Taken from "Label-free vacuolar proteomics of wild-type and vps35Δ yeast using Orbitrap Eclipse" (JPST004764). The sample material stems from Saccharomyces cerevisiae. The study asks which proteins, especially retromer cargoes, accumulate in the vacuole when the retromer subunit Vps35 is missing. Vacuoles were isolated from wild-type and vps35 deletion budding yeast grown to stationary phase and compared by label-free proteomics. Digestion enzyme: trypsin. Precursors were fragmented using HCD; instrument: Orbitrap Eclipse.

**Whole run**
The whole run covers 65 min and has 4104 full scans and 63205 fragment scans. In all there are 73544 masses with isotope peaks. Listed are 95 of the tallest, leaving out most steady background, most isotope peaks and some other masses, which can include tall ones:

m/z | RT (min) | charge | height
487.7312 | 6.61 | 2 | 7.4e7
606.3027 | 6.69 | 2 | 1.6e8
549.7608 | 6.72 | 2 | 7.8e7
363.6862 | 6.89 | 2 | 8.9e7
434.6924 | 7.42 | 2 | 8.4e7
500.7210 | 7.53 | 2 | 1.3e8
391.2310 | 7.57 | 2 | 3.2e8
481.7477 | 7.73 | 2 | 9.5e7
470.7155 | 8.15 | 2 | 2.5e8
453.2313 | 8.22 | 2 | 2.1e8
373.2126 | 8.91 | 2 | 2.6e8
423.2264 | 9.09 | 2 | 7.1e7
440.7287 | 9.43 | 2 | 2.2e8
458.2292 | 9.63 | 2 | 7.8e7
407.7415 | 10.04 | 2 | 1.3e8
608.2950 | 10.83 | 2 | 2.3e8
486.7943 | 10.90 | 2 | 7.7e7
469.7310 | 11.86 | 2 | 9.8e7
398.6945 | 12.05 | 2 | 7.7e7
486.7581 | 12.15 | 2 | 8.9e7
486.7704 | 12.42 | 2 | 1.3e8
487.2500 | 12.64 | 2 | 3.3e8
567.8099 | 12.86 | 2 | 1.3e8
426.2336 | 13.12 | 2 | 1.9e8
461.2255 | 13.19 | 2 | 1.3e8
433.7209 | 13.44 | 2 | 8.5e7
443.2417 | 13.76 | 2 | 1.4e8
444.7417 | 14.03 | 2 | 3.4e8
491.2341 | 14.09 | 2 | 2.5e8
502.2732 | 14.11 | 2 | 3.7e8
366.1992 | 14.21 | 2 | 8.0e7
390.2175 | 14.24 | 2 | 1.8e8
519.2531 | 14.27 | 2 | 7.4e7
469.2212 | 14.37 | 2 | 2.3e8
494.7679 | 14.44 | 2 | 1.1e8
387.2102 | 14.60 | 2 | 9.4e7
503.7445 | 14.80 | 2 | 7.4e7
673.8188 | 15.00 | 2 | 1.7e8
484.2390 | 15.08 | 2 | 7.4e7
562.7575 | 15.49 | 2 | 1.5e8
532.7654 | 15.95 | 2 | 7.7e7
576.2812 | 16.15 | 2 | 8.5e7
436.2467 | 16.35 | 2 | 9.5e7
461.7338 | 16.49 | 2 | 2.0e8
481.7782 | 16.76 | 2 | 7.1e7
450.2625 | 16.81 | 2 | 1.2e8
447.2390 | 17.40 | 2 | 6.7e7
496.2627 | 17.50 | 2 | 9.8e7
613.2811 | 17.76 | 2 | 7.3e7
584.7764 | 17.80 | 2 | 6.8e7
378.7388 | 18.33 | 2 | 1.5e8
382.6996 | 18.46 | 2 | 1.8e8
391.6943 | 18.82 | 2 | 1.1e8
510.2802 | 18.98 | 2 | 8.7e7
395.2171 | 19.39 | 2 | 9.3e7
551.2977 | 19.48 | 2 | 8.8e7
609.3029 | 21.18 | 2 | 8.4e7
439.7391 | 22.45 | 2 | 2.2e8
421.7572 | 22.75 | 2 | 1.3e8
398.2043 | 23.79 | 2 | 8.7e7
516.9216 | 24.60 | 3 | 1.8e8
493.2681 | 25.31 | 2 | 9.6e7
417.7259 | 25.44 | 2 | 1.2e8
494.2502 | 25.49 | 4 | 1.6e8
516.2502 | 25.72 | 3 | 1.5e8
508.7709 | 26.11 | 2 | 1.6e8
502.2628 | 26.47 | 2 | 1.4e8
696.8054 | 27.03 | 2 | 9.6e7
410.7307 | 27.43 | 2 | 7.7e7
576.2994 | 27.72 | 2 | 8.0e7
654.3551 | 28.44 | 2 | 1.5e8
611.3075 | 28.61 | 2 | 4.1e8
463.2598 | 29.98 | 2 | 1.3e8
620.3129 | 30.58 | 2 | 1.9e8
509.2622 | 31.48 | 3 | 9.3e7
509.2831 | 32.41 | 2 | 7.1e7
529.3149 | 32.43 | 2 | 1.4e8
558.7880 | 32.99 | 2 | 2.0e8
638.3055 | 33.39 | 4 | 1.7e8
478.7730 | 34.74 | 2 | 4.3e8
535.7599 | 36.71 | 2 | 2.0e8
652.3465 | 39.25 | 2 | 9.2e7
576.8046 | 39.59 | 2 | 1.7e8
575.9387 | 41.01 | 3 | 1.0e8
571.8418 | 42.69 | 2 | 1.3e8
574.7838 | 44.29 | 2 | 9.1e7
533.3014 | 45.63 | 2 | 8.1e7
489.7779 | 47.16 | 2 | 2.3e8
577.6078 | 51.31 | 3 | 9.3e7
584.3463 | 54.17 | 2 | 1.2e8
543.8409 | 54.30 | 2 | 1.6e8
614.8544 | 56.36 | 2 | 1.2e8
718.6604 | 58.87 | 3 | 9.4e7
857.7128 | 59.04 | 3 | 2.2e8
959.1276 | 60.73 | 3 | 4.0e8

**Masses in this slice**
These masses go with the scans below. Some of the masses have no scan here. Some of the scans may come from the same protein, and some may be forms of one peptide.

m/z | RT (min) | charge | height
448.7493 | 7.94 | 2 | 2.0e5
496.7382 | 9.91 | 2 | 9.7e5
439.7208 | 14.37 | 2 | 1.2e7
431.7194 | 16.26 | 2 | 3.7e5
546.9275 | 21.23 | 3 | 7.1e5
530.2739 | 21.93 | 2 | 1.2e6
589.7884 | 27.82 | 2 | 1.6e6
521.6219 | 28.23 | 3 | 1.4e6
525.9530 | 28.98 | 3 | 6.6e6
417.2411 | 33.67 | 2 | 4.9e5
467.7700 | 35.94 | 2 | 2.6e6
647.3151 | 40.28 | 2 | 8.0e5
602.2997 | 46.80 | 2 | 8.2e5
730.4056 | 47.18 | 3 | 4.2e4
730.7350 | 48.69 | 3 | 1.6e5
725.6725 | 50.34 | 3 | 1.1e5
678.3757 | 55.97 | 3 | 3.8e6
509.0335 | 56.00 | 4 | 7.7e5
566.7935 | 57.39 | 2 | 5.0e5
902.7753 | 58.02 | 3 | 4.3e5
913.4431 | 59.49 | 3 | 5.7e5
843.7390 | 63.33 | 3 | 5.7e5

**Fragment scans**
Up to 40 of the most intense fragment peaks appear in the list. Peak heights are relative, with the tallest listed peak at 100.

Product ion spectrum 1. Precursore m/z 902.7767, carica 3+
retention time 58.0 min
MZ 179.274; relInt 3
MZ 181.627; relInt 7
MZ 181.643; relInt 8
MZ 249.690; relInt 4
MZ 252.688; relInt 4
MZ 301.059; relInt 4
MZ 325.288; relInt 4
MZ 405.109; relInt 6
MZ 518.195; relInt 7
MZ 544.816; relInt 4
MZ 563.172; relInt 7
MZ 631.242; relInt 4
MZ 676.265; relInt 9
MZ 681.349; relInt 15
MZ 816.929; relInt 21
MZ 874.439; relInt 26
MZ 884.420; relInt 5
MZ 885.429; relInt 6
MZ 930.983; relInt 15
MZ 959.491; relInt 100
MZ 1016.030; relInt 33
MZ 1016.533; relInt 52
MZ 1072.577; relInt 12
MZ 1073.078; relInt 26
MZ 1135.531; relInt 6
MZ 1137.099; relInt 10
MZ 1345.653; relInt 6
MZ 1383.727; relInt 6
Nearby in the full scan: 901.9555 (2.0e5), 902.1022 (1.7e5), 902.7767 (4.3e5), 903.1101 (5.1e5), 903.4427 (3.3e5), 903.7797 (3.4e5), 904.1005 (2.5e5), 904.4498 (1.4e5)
Ions assigned: 405.11 [int. DC(+57.02)E]; 563.17 [b5]; 676.27 [b6]; 681.35 [y11++]; 816.93 [y14++]; 874.44 [y15++]; 930.98 [y16++]; 959.49 [y17++]; 1016.03 [y18++]; 1016.53 [y18++ isotope]; 1072.58 [y19++]; 1073.08 [y19++ isotope]; 1137.10 [y20++]
Possible peptides:
- SADC(+57.02)ELLGIDATVPSGRPETYIWR: 90%

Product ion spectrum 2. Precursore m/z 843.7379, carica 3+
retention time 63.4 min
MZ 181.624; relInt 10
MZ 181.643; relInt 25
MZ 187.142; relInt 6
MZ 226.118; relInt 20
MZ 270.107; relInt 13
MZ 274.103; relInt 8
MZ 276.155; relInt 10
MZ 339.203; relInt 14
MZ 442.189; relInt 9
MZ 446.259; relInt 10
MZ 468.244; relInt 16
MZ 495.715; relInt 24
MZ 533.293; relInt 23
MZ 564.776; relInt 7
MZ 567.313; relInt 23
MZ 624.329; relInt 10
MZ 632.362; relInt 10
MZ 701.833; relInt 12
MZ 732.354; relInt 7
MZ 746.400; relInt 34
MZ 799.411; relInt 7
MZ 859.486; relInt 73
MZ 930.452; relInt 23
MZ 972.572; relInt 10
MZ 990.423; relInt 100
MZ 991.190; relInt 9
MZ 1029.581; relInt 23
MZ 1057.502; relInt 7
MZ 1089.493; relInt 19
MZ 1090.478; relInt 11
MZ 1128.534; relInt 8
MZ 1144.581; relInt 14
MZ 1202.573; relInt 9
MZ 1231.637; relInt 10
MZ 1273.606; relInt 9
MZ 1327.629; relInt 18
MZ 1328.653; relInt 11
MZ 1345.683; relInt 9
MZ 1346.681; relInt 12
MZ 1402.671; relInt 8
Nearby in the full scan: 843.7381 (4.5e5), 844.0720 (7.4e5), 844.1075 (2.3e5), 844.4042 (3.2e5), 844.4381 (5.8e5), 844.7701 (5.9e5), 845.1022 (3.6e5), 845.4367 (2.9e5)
Ions assigned: 274.10 [b3]; 495.72 [y8++]; 799.41 [b8]; 990.42 [y8]; 1057.50 [b10]; 1089.49 [y9]; 1128.53 [b11]; 1202.57 [y10]; 1273.61 [y11]; 1327.63 [b13]
Possible peptides:
- SGELADLLEEAQALVPEEEEETK: 90%

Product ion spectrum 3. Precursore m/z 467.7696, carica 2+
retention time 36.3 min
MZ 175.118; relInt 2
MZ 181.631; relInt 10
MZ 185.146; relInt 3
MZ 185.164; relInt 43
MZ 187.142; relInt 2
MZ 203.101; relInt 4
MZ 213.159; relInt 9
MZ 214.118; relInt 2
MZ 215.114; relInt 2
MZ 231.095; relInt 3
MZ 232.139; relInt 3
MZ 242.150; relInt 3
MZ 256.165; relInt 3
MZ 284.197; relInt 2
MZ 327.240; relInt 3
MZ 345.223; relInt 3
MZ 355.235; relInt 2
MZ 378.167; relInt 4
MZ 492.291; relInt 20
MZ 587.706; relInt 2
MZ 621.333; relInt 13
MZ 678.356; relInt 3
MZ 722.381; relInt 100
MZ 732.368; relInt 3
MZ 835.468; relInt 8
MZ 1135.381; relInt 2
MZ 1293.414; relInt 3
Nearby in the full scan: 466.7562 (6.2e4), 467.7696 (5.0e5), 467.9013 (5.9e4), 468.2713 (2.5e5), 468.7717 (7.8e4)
Ions assigned: 175.12 [y1]; 185.16 [a2]; 203.10 [int. TE-CO]; 213.16 [b2]; 215.11 [y2-NH3]; 231.10 [int. TE]; 232.14 [y2]; 345.22 [y3]; 378.17 [int. TEF]; 492.29 [y4]; 621.33 [y5]; 722.38 [y6]; 835.47 [y7]
Possible peptides:
- VITEFLGR: 99%

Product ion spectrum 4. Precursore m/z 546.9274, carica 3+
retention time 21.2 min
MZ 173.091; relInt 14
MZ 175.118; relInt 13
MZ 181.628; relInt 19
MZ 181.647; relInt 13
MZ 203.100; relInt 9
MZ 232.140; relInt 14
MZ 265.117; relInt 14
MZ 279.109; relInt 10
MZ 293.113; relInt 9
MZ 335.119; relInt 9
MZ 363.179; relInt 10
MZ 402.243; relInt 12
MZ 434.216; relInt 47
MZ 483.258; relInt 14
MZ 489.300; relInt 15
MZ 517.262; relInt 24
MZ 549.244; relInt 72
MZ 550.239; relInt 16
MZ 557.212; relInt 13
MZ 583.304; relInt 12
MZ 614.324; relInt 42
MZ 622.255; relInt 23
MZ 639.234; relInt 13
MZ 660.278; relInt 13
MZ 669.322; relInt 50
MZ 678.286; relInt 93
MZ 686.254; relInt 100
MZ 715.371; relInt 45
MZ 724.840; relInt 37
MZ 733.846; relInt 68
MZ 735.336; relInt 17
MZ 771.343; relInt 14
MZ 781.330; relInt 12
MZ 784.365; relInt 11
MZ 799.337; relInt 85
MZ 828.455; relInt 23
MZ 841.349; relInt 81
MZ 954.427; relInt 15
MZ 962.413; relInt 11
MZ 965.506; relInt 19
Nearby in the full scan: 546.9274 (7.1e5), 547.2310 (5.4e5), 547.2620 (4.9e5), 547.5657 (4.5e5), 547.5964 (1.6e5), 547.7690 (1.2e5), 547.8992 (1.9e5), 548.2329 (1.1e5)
Ions assigned: 173.09 [b2]; 175.12 [y1]; 402.24 [y3]; 483.26 [y8++]; 583.30 [y10++]; 614.32 [y5]; 669.32 [y12++]; 715.37 [y6]; 724.84 [y13-H2O++]; 733.85 [y13++]; 784.37 [y14++]; 828.46 [y7]; 965.51 [y8]
Possible peptides:
- ATEGDAEHITPDNLR: 99%

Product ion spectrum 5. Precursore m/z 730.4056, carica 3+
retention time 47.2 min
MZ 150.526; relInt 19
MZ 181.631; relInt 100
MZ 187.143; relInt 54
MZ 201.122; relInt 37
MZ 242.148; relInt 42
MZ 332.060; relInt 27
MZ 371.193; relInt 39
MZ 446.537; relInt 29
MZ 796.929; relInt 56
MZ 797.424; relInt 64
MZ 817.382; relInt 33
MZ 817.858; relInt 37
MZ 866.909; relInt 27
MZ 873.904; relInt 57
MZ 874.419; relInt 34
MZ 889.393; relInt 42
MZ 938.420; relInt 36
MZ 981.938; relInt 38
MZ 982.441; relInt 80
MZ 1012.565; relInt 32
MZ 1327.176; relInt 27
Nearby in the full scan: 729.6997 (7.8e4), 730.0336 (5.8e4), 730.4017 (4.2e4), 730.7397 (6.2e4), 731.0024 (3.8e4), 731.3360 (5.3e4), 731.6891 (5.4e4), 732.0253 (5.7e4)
Ions assigned: 187.14 [y3++]; 242.15 [b2]; 371.19 [b3]; 796.93 [y15++]; 797.42 [y15++ isotope]; 1012.57 [y9]
Possible peptides:
- LQELIVNGPNVHPGANYLLK: 90%

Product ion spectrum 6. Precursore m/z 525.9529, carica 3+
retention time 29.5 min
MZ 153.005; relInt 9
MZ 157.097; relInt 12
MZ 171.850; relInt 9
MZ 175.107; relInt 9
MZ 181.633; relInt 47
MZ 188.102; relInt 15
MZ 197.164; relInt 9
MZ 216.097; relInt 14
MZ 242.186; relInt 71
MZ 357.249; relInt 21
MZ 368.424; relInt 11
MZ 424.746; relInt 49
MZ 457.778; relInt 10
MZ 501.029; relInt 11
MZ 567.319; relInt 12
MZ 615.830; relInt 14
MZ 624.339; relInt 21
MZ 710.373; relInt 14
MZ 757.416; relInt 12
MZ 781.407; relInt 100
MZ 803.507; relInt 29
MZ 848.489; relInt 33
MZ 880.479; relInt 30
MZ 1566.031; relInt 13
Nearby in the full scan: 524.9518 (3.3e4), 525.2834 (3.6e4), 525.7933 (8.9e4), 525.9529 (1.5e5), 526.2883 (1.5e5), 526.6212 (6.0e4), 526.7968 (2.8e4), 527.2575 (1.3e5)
Ions assigned: 188.10 [a2]; 216.10 [b2]; 242.19 [y2-H2O]; 357.25 [y3]; 457.78 [y8-NH3++]; 567.32 [y10++]; 615.83 [y11-NH3++]; 624.34 [y11++]; 803.51 [y7]
Possible peptides:
- NTINSDQPLHVPLK: 90%

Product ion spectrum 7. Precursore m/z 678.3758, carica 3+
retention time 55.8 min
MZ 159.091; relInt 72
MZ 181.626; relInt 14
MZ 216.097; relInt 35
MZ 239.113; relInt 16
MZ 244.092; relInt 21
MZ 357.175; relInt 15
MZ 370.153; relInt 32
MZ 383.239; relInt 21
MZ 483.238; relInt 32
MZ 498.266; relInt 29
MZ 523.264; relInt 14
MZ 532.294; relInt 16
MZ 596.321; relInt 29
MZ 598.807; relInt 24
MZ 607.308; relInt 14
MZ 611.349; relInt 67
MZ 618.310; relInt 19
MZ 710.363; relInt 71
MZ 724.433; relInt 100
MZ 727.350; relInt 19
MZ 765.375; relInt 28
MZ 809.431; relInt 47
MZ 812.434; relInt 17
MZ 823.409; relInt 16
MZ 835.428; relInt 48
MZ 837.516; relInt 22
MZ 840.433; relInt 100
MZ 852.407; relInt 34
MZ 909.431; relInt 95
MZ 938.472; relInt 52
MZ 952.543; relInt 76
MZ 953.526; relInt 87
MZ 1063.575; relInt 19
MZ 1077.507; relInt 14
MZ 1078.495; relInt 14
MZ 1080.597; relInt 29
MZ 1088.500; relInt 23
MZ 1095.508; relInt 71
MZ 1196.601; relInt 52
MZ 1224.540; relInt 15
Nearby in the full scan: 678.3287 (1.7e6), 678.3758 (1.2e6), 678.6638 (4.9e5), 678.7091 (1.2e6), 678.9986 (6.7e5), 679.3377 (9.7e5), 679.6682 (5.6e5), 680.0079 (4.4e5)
Ions assigned: 216.10 [b2]; 244.09 [int. QD]; 357.18 [int. IQD]; 383.24 [y3]; 498.27 [y4]; 523.26 [b5]; 598.81 [b11++]; 611.35 [y5]; 724.43 [y6]; 727.35 [b7]; 812.43 [a8]; 823.41 [b8-NH3]; 837.52 [y7]; 840.43 [b8]; 952.54 [y8]; 953.53 [b9]; 1080.60 [y9]; 1196.60 [b11]
Possible peptides:
- TNVAHFGLIQDIIIDHVK: 99%
Probable co-eluting peptide: THMIINVEWGSFDNELK, charge 3, m/z 678.33; its peaks: 239.11 [b2]; 370.15 [b3]; 483.24 [b4]; 596.32 [b5]; 618.31 [y5]; 710.36 [b6]; 765.38 [y6]; 809.43 [b7]; 852.41 [y7]; 909.43 [y8]; 938.47 [b8]; 1095.51 [y9]

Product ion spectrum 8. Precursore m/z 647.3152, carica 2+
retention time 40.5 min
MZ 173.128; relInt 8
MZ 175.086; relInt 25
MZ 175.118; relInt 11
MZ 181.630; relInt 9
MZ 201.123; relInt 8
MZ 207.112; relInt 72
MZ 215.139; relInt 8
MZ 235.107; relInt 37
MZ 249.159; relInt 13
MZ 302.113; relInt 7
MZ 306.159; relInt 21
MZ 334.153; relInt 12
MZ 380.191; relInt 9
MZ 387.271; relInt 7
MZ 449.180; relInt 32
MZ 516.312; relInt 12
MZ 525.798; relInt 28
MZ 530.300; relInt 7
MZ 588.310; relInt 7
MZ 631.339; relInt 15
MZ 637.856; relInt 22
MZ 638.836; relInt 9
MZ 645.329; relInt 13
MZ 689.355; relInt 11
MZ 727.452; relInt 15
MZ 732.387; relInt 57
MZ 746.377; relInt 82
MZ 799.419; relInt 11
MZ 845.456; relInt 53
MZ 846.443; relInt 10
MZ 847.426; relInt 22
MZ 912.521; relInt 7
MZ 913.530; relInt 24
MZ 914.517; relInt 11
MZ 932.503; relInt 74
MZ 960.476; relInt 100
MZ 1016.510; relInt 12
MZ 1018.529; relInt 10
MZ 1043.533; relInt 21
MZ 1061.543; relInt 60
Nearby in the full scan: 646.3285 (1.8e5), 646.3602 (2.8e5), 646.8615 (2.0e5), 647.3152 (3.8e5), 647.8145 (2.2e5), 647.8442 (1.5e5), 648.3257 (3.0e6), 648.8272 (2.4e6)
Ions assigned: 175.12 [y1]; 306.16 [a2]; 334.15 [b2]; 449.18 [b3]; 689.36 [y6]; 746.38 [y7]; 845.46 [y8]; 960.48 [y9]
Possible peptides:
- FWDVGGQESLR: 99%

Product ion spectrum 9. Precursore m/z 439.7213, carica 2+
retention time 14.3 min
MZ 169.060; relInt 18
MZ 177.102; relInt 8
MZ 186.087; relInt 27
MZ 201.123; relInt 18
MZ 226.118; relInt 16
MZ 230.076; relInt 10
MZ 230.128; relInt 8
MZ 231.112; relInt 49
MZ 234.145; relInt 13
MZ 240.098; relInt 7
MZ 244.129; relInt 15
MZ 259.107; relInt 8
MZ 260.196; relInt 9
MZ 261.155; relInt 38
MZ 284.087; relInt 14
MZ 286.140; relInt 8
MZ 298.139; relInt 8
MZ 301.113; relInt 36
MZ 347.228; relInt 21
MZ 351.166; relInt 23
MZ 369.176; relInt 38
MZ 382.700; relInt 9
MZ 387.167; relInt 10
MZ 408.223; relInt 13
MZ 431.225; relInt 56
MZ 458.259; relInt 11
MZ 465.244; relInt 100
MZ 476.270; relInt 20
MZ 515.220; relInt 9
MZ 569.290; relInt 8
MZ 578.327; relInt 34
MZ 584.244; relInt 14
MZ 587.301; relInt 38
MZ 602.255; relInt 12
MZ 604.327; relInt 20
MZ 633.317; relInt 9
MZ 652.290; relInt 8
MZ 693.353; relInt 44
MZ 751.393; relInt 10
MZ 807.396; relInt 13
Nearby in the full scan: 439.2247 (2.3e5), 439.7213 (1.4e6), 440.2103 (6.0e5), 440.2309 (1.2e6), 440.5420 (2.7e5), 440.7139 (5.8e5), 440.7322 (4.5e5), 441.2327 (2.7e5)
Ions assigned: 169.06 [b2-NH3]; 186.09 [b2]; 230.08 [int. ND]; 244.13 [y2-NH3]; 261.16 [y2]; 284.09 [b3-NH3]; 286.14 [int. DIG]; 301.11 [b3]; 408.22 [y3]; 465.24 [y4]; 578.33 [y5]; 693.35 [y6]; 807.40 [y7]
Possible peptides:
- ANDIGFNK: 99%

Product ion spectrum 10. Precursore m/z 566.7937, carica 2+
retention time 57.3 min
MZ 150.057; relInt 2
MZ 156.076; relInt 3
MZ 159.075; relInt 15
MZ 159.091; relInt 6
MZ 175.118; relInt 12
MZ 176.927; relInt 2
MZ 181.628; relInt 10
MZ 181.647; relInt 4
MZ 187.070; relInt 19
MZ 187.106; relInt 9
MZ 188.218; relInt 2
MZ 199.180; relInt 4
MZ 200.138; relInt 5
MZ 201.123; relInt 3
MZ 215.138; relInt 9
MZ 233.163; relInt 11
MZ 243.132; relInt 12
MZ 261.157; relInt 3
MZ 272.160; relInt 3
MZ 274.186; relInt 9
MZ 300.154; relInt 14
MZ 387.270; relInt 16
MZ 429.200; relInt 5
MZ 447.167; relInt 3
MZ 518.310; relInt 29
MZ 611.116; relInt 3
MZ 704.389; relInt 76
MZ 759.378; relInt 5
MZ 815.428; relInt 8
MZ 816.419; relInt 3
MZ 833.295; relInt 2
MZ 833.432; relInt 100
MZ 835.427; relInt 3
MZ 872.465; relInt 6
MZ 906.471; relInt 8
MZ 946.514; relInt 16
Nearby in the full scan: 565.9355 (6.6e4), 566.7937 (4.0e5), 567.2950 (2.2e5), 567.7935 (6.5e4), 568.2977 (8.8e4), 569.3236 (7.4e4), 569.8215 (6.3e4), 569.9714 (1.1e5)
Ions assigned: 159.08 [a2]; 159.09 [immonium W]; 175.12 [y1]; 187.07 [b2]; 215.14 [int. IE-CO]; 243.13 [int. IE]; 272.16 [a3]; 274.19 [y2]; 300.15 [b3]; 387.27 [y3]; 429.20 [b4]; 447.17 [int. EWM]; 518.31 [y4]; 704.39 [y5]; 833.43 [y6]; 946.51 [y7]
Possible peptides:
- DAIEWMIVR: 99%

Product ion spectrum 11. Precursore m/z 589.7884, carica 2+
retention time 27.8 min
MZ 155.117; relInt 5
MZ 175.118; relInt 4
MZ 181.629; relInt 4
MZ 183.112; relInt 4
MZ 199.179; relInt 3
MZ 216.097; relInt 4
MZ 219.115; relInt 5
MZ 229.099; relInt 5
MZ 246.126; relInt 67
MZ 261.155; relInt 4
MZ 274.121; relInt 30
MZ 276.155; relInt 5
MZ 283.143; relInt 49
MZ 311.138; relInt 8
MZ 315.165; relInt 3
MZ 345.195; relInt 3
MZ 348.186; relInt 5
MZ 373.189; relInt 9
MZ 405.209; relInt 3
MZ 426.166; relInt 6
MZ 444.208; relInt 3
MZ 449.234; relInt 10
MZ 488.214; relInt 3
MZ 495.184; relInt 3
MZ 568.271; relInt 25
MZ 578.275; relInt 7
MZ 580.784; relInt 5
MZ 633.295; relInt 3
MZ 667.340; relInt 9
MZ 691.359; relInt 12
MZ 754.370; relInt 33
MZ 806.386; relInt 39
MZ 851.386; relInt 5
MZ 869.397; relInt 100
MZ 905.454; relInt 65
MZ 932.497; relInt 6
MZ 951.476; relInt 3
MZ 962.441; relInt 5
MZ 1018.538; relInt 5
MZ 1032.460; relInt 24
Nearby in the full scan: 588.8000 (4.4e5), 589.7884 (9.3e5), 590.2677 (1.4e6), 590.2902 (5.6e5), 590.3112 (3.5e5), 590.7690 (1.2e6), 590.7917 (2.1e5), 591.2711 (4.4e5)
Ions assigned: 246.13 [a2]; 261.16 [y2]; 274.12 [b2]; 345.20 [a3]; 348.19 [y3]; 373.19 [b3]; 449.23 [y4]; 488.21 [b4]; 578.28 [y5]; 580.78 [prec-H2O++]; 691.36 [y6]; 806.39 [y7]; 905.45 [y8]; 1018.54 [y9]; 1032.46 [b9]
Possible peptides:
- C(+57.02)LVDLETSNK: 99%

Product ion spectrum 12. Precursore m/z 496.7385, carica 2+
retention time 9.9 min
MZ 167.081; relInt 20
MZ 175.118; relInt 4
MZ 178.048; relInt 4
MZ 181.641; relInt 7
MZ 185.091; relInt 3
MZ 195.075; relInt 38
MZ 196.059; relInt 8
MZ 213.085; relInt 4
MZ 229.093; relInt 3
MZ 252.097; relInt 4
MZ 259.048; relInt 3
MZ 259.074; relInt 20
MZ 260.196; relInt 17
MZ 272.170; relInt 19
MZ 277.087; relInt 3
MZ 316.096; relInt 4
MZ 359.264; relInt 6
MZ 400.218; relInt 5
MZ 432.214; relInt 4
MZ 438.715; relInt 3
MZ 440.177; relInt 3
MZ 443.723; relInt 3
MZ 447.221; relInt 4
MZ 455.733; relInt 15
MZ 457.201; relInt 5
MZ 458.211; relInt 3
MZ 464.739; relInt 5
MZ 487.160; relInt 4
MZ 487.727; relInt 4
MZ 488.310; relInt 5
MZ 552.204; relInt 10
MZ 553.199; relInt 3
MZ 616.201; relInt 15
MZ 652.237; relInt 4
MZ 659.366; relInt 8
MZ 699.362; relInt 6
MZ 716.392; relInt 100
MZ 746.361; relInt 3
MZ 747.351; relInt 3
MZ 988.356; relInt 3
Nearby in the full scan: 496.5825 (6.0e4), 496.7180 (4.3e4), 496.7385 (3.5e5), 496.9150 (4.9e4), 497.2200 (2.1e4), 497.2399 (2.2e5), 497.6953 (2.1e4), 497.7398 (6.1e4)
Ions assigned: 213.09 [b2-CH4SO]; 229.09 [int. GGN]; 259.07 [b2-H2O]; 260.20 [y2]; 277.09 [b2]; 316.10 [b3-H2O]; 359.26 [y3]; 400.22 [y8-CH4SO++]; 432.21 [y8++]; 464.74 [prec-CH4SO++]; 487.16 [b5-H2O]; 487.73 [prec-H2O++]; 488.31 [y4]; 616.20 [b6-H2O]; 659.37 [y6]; 699.36 [y7-NH3]; 716.39 [y7]
Possible peptides:
- EM(+15.99)GGNEVLK: 99%

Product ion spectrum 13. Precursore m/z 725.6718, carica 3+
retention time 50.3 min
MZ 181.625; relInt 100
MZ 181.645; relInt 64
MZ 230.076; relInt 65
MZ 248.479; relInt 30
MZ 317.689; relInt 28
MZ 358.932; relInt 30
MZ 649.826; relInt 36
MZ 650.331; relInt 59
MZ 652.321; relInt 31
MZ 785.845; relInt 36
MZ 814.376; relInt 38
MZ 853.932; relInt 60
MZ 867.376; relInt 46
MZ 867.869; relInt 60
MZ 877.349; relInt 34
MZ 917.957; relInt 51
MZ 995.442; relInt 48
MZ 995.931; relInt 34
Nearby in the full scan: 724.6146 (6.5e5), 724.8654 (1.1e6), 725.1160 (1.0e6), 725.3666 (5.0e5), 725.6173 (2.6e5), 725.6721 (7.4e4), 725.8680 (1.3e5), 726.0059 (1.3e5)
Ions assigned: nothing assigned
Possible peptides: not identified

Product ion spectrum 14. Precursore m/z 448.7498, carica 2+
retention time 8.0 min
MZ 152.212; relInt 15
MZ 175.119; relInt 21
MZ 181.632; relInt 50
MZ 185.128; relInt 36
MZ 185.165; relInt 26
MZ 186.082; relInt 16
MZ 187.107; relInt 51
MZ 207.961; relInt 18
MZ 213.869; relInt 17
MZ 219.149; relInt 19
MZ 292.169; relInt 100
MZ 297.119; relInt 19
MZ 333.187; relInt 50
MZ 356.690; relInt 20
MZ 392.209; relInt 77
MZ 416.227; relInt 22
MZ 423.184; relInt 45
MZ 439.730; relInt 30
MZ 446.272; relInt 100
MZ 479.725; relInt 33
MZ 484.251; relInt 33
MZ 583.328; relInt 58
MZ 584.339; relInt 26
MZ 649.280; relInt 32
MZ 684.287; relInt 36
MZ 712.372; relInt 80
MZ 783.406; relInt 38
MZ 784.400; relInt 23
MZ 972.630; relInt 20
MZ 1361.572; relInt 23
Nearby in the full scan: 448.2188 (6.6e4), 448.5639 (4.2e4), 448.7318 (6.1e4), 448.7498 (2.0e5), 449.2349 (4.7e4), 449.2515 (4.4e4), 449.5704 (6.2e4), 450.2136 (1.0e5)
Ions assigned: 175.12 [y1]; 185.13 [b2]; 292.17 [y5++]; 333.19 [y3]; 356.69 [y6++]; 392.21 [y7++]; 446.27 [y4]; 583.33 [y5]; 712.37 [y6]; 783.41 [y7]
Possible peptides:
- IAEHISAR: 99%

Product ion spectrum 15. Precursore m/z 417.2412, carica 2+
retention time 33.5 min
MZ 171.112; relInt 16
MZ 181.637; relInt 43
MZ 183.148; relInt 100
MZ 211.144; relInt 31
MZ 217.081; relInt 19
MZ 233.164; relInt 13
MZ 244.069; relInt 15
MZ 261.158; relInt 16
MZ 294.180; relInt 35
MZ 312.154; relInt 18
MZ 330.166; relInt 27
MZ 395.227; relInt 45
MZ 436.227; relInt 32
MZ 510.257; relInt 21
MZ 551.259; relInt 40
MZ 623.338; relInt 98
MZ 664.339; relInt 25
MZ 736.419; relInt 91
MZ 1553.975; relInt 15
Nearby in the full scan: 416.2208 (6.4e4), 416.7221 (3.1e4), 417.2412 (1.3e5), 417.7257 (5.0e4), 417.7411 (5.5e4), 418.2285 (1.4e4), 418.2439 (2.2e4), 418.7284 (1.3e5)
Ions assigned: 183.15 [a2]; 211.14 [b2]; 217.08 [int. DT]; 294.18 [y2]; 312.15 [int. LDT-H2O]; 330.17 [int. LDT]; 395.23 [y3]; 510.26 [y4]; 623.34 [y5]; 736.42 [y6]
Possible peptides:
- PLLDTFK: 99%

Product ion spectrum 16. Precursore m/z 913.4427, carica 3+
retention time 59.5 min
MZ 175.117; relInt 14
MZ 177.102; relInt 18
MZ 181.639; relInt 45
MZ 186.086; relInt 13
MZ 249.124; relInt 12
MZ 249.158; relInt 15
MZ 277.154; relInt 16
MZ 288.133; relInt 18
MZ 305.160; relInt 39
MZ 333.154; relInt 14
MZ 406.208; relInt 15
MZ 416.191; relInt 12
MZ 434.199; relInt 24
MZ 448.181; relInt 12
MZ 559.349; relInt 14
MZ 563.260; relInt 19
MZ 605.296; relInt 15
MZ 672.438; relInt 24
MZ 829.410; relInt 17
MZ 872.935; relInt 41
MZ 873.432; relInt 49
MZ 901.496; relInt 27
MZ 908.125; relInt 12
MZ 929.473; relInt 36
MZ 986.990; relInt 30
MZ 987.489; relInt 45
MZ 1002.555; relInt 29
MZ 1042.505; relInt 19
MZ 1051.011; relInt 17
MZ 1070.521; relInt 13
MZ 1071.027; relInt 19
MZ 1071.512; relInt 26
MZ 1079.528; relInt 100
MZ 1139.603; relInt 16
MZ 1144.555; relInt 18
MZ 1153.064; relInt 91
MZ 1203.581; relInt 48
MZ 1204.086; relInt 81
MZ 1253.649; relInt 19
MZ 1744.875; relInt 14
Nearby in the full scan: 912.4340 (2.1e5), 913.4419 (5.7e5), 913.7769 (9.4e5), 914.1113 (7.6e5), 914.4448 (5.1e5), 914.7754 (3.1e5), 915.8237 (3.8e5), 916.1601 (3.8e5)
Ions assigned: 175.12 [y1]; 186.09 [b3]; 249.12 [int. FT]; 305.16 [a4]; 333.15 [b4]; 406.21 [a5]; 416.19 [b5-H2O]; 434.20 [b5]; 448.18 [int. FGQD]; 559.35 [y5]; 563.26 [b6-H2O]; 672.44 [y6]; 829.41 [y14++]; 872.94 [y15++]; 873.43 [y15++ isotope]; 901.50 [y8]; 929.47 [y16++]; 986.99 [y17++]; 987.49 [y17++ isotope]; 1002.56 [y9]; 1042.51 [y18-NH3++]; 1051.01 [y18++]; 1070.52 [y19-H2O++]; 1071.03 [y19-NH3++]; 1079.53 [y19++]; 1139.60 [y10]; 1144.56 [y20-NH3++]; 1153.06 [y20++]; 1203.58 [y21++]; 1204.09 [y21++ isotope]; 1253.65 [y11]; 1744.88 [y15]
Possible peptides:
- GAGFTFGQDISEQFNHTNDLSLIAR: 99%

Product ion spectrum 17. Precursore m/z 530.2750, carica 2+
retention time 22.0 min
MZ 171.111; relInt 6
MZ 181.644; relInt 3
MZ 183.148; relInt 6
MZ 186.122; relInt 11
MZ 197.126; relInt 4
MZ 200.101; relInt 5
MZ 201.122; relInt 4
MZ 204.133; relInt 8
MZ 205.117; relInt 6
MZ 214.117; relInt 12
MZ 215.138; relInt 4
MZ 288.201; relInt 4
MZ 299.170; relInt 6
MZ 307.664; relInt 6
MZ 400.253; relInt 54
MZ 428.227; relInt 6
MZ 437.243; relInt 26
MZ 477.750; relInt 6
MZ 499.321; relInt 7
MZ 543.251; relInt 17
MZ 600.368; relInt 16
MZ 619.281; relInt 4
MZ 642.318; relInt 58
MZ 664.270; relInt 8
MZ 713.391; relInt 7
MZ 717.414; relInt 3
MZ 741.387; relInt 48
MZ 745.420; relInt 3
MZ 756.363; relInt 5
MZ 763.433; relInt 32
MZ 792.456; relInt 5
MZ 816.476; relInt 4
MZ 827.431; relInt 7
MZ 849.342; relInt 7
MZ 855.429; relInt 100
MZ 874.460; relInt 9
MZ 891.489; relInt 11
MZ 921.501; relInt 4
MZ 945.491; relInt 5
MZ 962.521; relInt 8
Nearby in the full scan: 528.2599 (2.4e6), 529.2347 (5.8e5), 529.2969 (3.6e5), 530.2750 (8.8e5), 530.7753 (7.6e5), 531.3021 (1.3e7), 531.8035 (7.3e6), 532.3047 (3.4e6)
Ions assigned: 186.12 [int. VN-CO]; 205.12 [y2]; 214.12 [int. VN]; 428.23 [b4]; 477.75 [b9++]; 543.25 [b5]; 642.32 [b6]; 713.39 [a7]; 741.39 [b7]; 827.43 [a8]; 855.43 [b8]
Possible peptides:
- GRVDDVVNVS: 99%

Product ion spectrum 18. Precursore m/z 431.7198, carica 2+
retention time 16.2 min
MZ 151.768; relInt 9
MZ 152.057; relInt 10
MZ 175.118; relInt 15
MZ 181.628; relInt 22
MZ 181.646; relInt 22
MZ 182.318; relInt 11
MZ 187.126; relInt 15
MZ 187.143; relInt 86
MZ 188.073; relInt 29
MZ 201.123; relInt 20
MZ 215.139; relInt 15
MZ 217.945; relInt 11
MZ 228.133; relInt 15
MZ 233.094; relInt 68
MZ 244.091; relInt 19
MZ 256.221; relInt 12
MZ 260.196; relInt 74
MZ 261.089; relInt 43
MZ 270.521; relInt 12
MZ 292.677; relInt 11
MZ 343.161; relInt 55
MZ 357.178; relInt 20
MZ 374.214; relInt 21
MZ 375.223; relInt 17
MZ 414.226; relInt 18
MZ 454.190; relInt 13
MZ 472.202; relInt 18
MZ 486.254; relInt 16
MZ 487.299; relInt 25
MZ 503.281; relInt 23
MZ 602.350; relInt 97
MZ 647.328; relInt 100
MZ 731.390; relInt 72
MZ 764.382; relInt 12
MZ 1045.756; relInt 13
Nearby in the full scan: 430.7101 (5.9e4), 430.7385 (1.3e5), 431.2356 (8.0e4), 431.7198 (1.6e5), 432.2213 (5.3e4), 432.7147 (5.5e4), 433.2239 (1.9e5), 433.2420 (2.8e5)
Ions assigned: 228.13 [int. VQ]; 233.09 [a2]; 244.09 [int. QD]; 260.20 [y2]; 261.09 [b2]; 343.16 [int. VQD]; 357.18 [int. EVQ]; 375.22 [y3]; 472.20 [int. EVQD]; 486.25 [y4-NH3]; 503.28 [y4]; 602.35 [y5]; 731.39 [y6]
Possible peptides:
- MEVQDIK: 99%

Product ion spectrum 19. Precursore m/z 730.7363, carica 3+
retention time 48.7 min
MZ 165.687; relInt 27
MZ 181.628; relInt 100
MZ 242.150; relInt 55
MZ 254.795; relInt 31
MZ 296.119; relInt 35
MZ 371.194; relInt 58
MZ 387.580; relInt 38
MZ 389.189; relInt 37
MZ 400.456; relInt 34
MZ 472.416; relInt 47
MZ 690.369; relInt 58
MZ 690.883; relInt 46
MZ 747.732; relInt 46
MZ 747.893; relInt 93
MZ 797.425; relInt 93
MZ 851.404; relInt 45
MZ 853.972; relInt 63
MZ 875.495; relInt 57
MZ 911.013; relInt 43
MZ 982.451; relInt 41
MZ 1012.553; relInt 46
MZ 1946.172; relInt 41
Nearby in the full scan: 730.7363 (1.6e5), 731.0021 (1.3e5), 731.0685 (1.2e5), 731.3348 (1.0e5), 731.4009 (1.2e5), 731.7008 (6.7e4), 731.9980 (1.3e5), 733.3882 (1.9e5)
Relative to scan 5, the neutral mass is about 0.99 Da heavier. Recurring here: that scan's b2, b3 and y9. Shifted by that mass, divided by the ion's charge: that scan's y15++ to 797.43.
Ions assigned: 242.15 [b2]; 371.19 [b3]; 690.37 [y13++]; 747.89 [y14++]; 797.43 [y15++]; 853.97 [y16++]; 875.50 [y8]; 1012.55 [y9]
Possible peptides:
- LQELIVN(+0.98)GPNVHPGANYLLK: 85%

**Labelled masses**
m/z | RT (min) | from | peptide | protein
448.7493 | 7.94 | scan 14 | IAEHISAR | ARL3
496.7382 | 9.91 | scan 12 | EM(+15.99)GGNEVLK | PEP5
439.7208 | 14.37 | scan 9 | ANDIGFNK | RPS29A
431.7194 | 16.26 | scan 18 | MEVQDIK | ARL3
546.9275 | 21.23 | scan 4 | ATEGDAEHITPDNLR | ACS2
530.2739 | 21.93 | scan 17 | GRVDDVVNVS | ACS2 (or a close relative)
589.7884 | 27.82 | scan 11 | C(+57.02)LVDLETSNK | PEP5
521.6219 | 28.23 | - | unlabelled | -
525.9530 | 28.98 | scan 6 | NTINSDQPLHVPLK | PEP5
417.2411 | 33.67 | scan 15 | PLLDTFK | ENT4
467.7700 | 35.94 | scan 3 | VITEFLGR | PEP5
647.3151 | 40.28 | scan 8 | FWDVGGQESLR | ARL3
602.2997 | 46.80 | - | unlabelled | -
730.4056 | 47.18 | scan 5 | LQELIVNGPNVHPGANYLLK | RPO31
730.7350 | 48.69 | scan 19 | LQELIVN(+0.98)GPNVHPGANYLLK | RPO31
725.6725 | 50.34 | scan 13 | unlabelled | -
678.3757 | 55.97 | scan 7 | TNVAHFGLIQDIIIDHVK | PEP5
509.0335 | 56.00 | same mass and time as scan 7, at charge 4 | TNVAHFGLIQDIIIDHVK | PEP5
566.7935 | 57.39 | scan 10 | DAIEWMIVR | ARL3
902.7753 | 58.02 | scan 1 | SADC(+57.02)ELLGIDATVPSGRPETYIWR | RPO31
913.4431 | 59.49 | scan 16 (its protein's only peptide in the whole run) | GAGFTFGQDISEQFNHTNDLSLIAR | PPH22 (rests on one peptide)
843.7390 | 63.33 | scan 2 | SGELADLLEEAQALVPEEEEETK | GRX5

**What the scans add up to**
- Scans 1, 5 and 19: 2 peptides of DNA-directed RNA polymerase III subunit RPC1 (RPO31, P04051). These scans cover residues 236-259 and 416-435 of its 1460 residues.
- Scans 3, 6, 7, 11 and 12: 5 peptides of E3 ubiquitin-protein ligase PEP5 (PEP5, P12868). These scans cover residues 832-840, 865-882, 911-924, 972-981 and 1012-1019 of its 1029 residues.
- Scans 4 and 17: 2 peptides of Acetyl-coenzyme A synthetase 2 (ACS2, P52910). These scans cover residues 530-539 and 590-604 of its 683 residues. 1 of the peptides could also come from a close relative.
- Scans 8, 10, 14 and 18: 4 peptides of ADP-ribosylation factor-like protein 3 (ARL3, Q02804). These scans cover residues 72-82, 141-147, 153-160 and 177-185 of its 198 residues.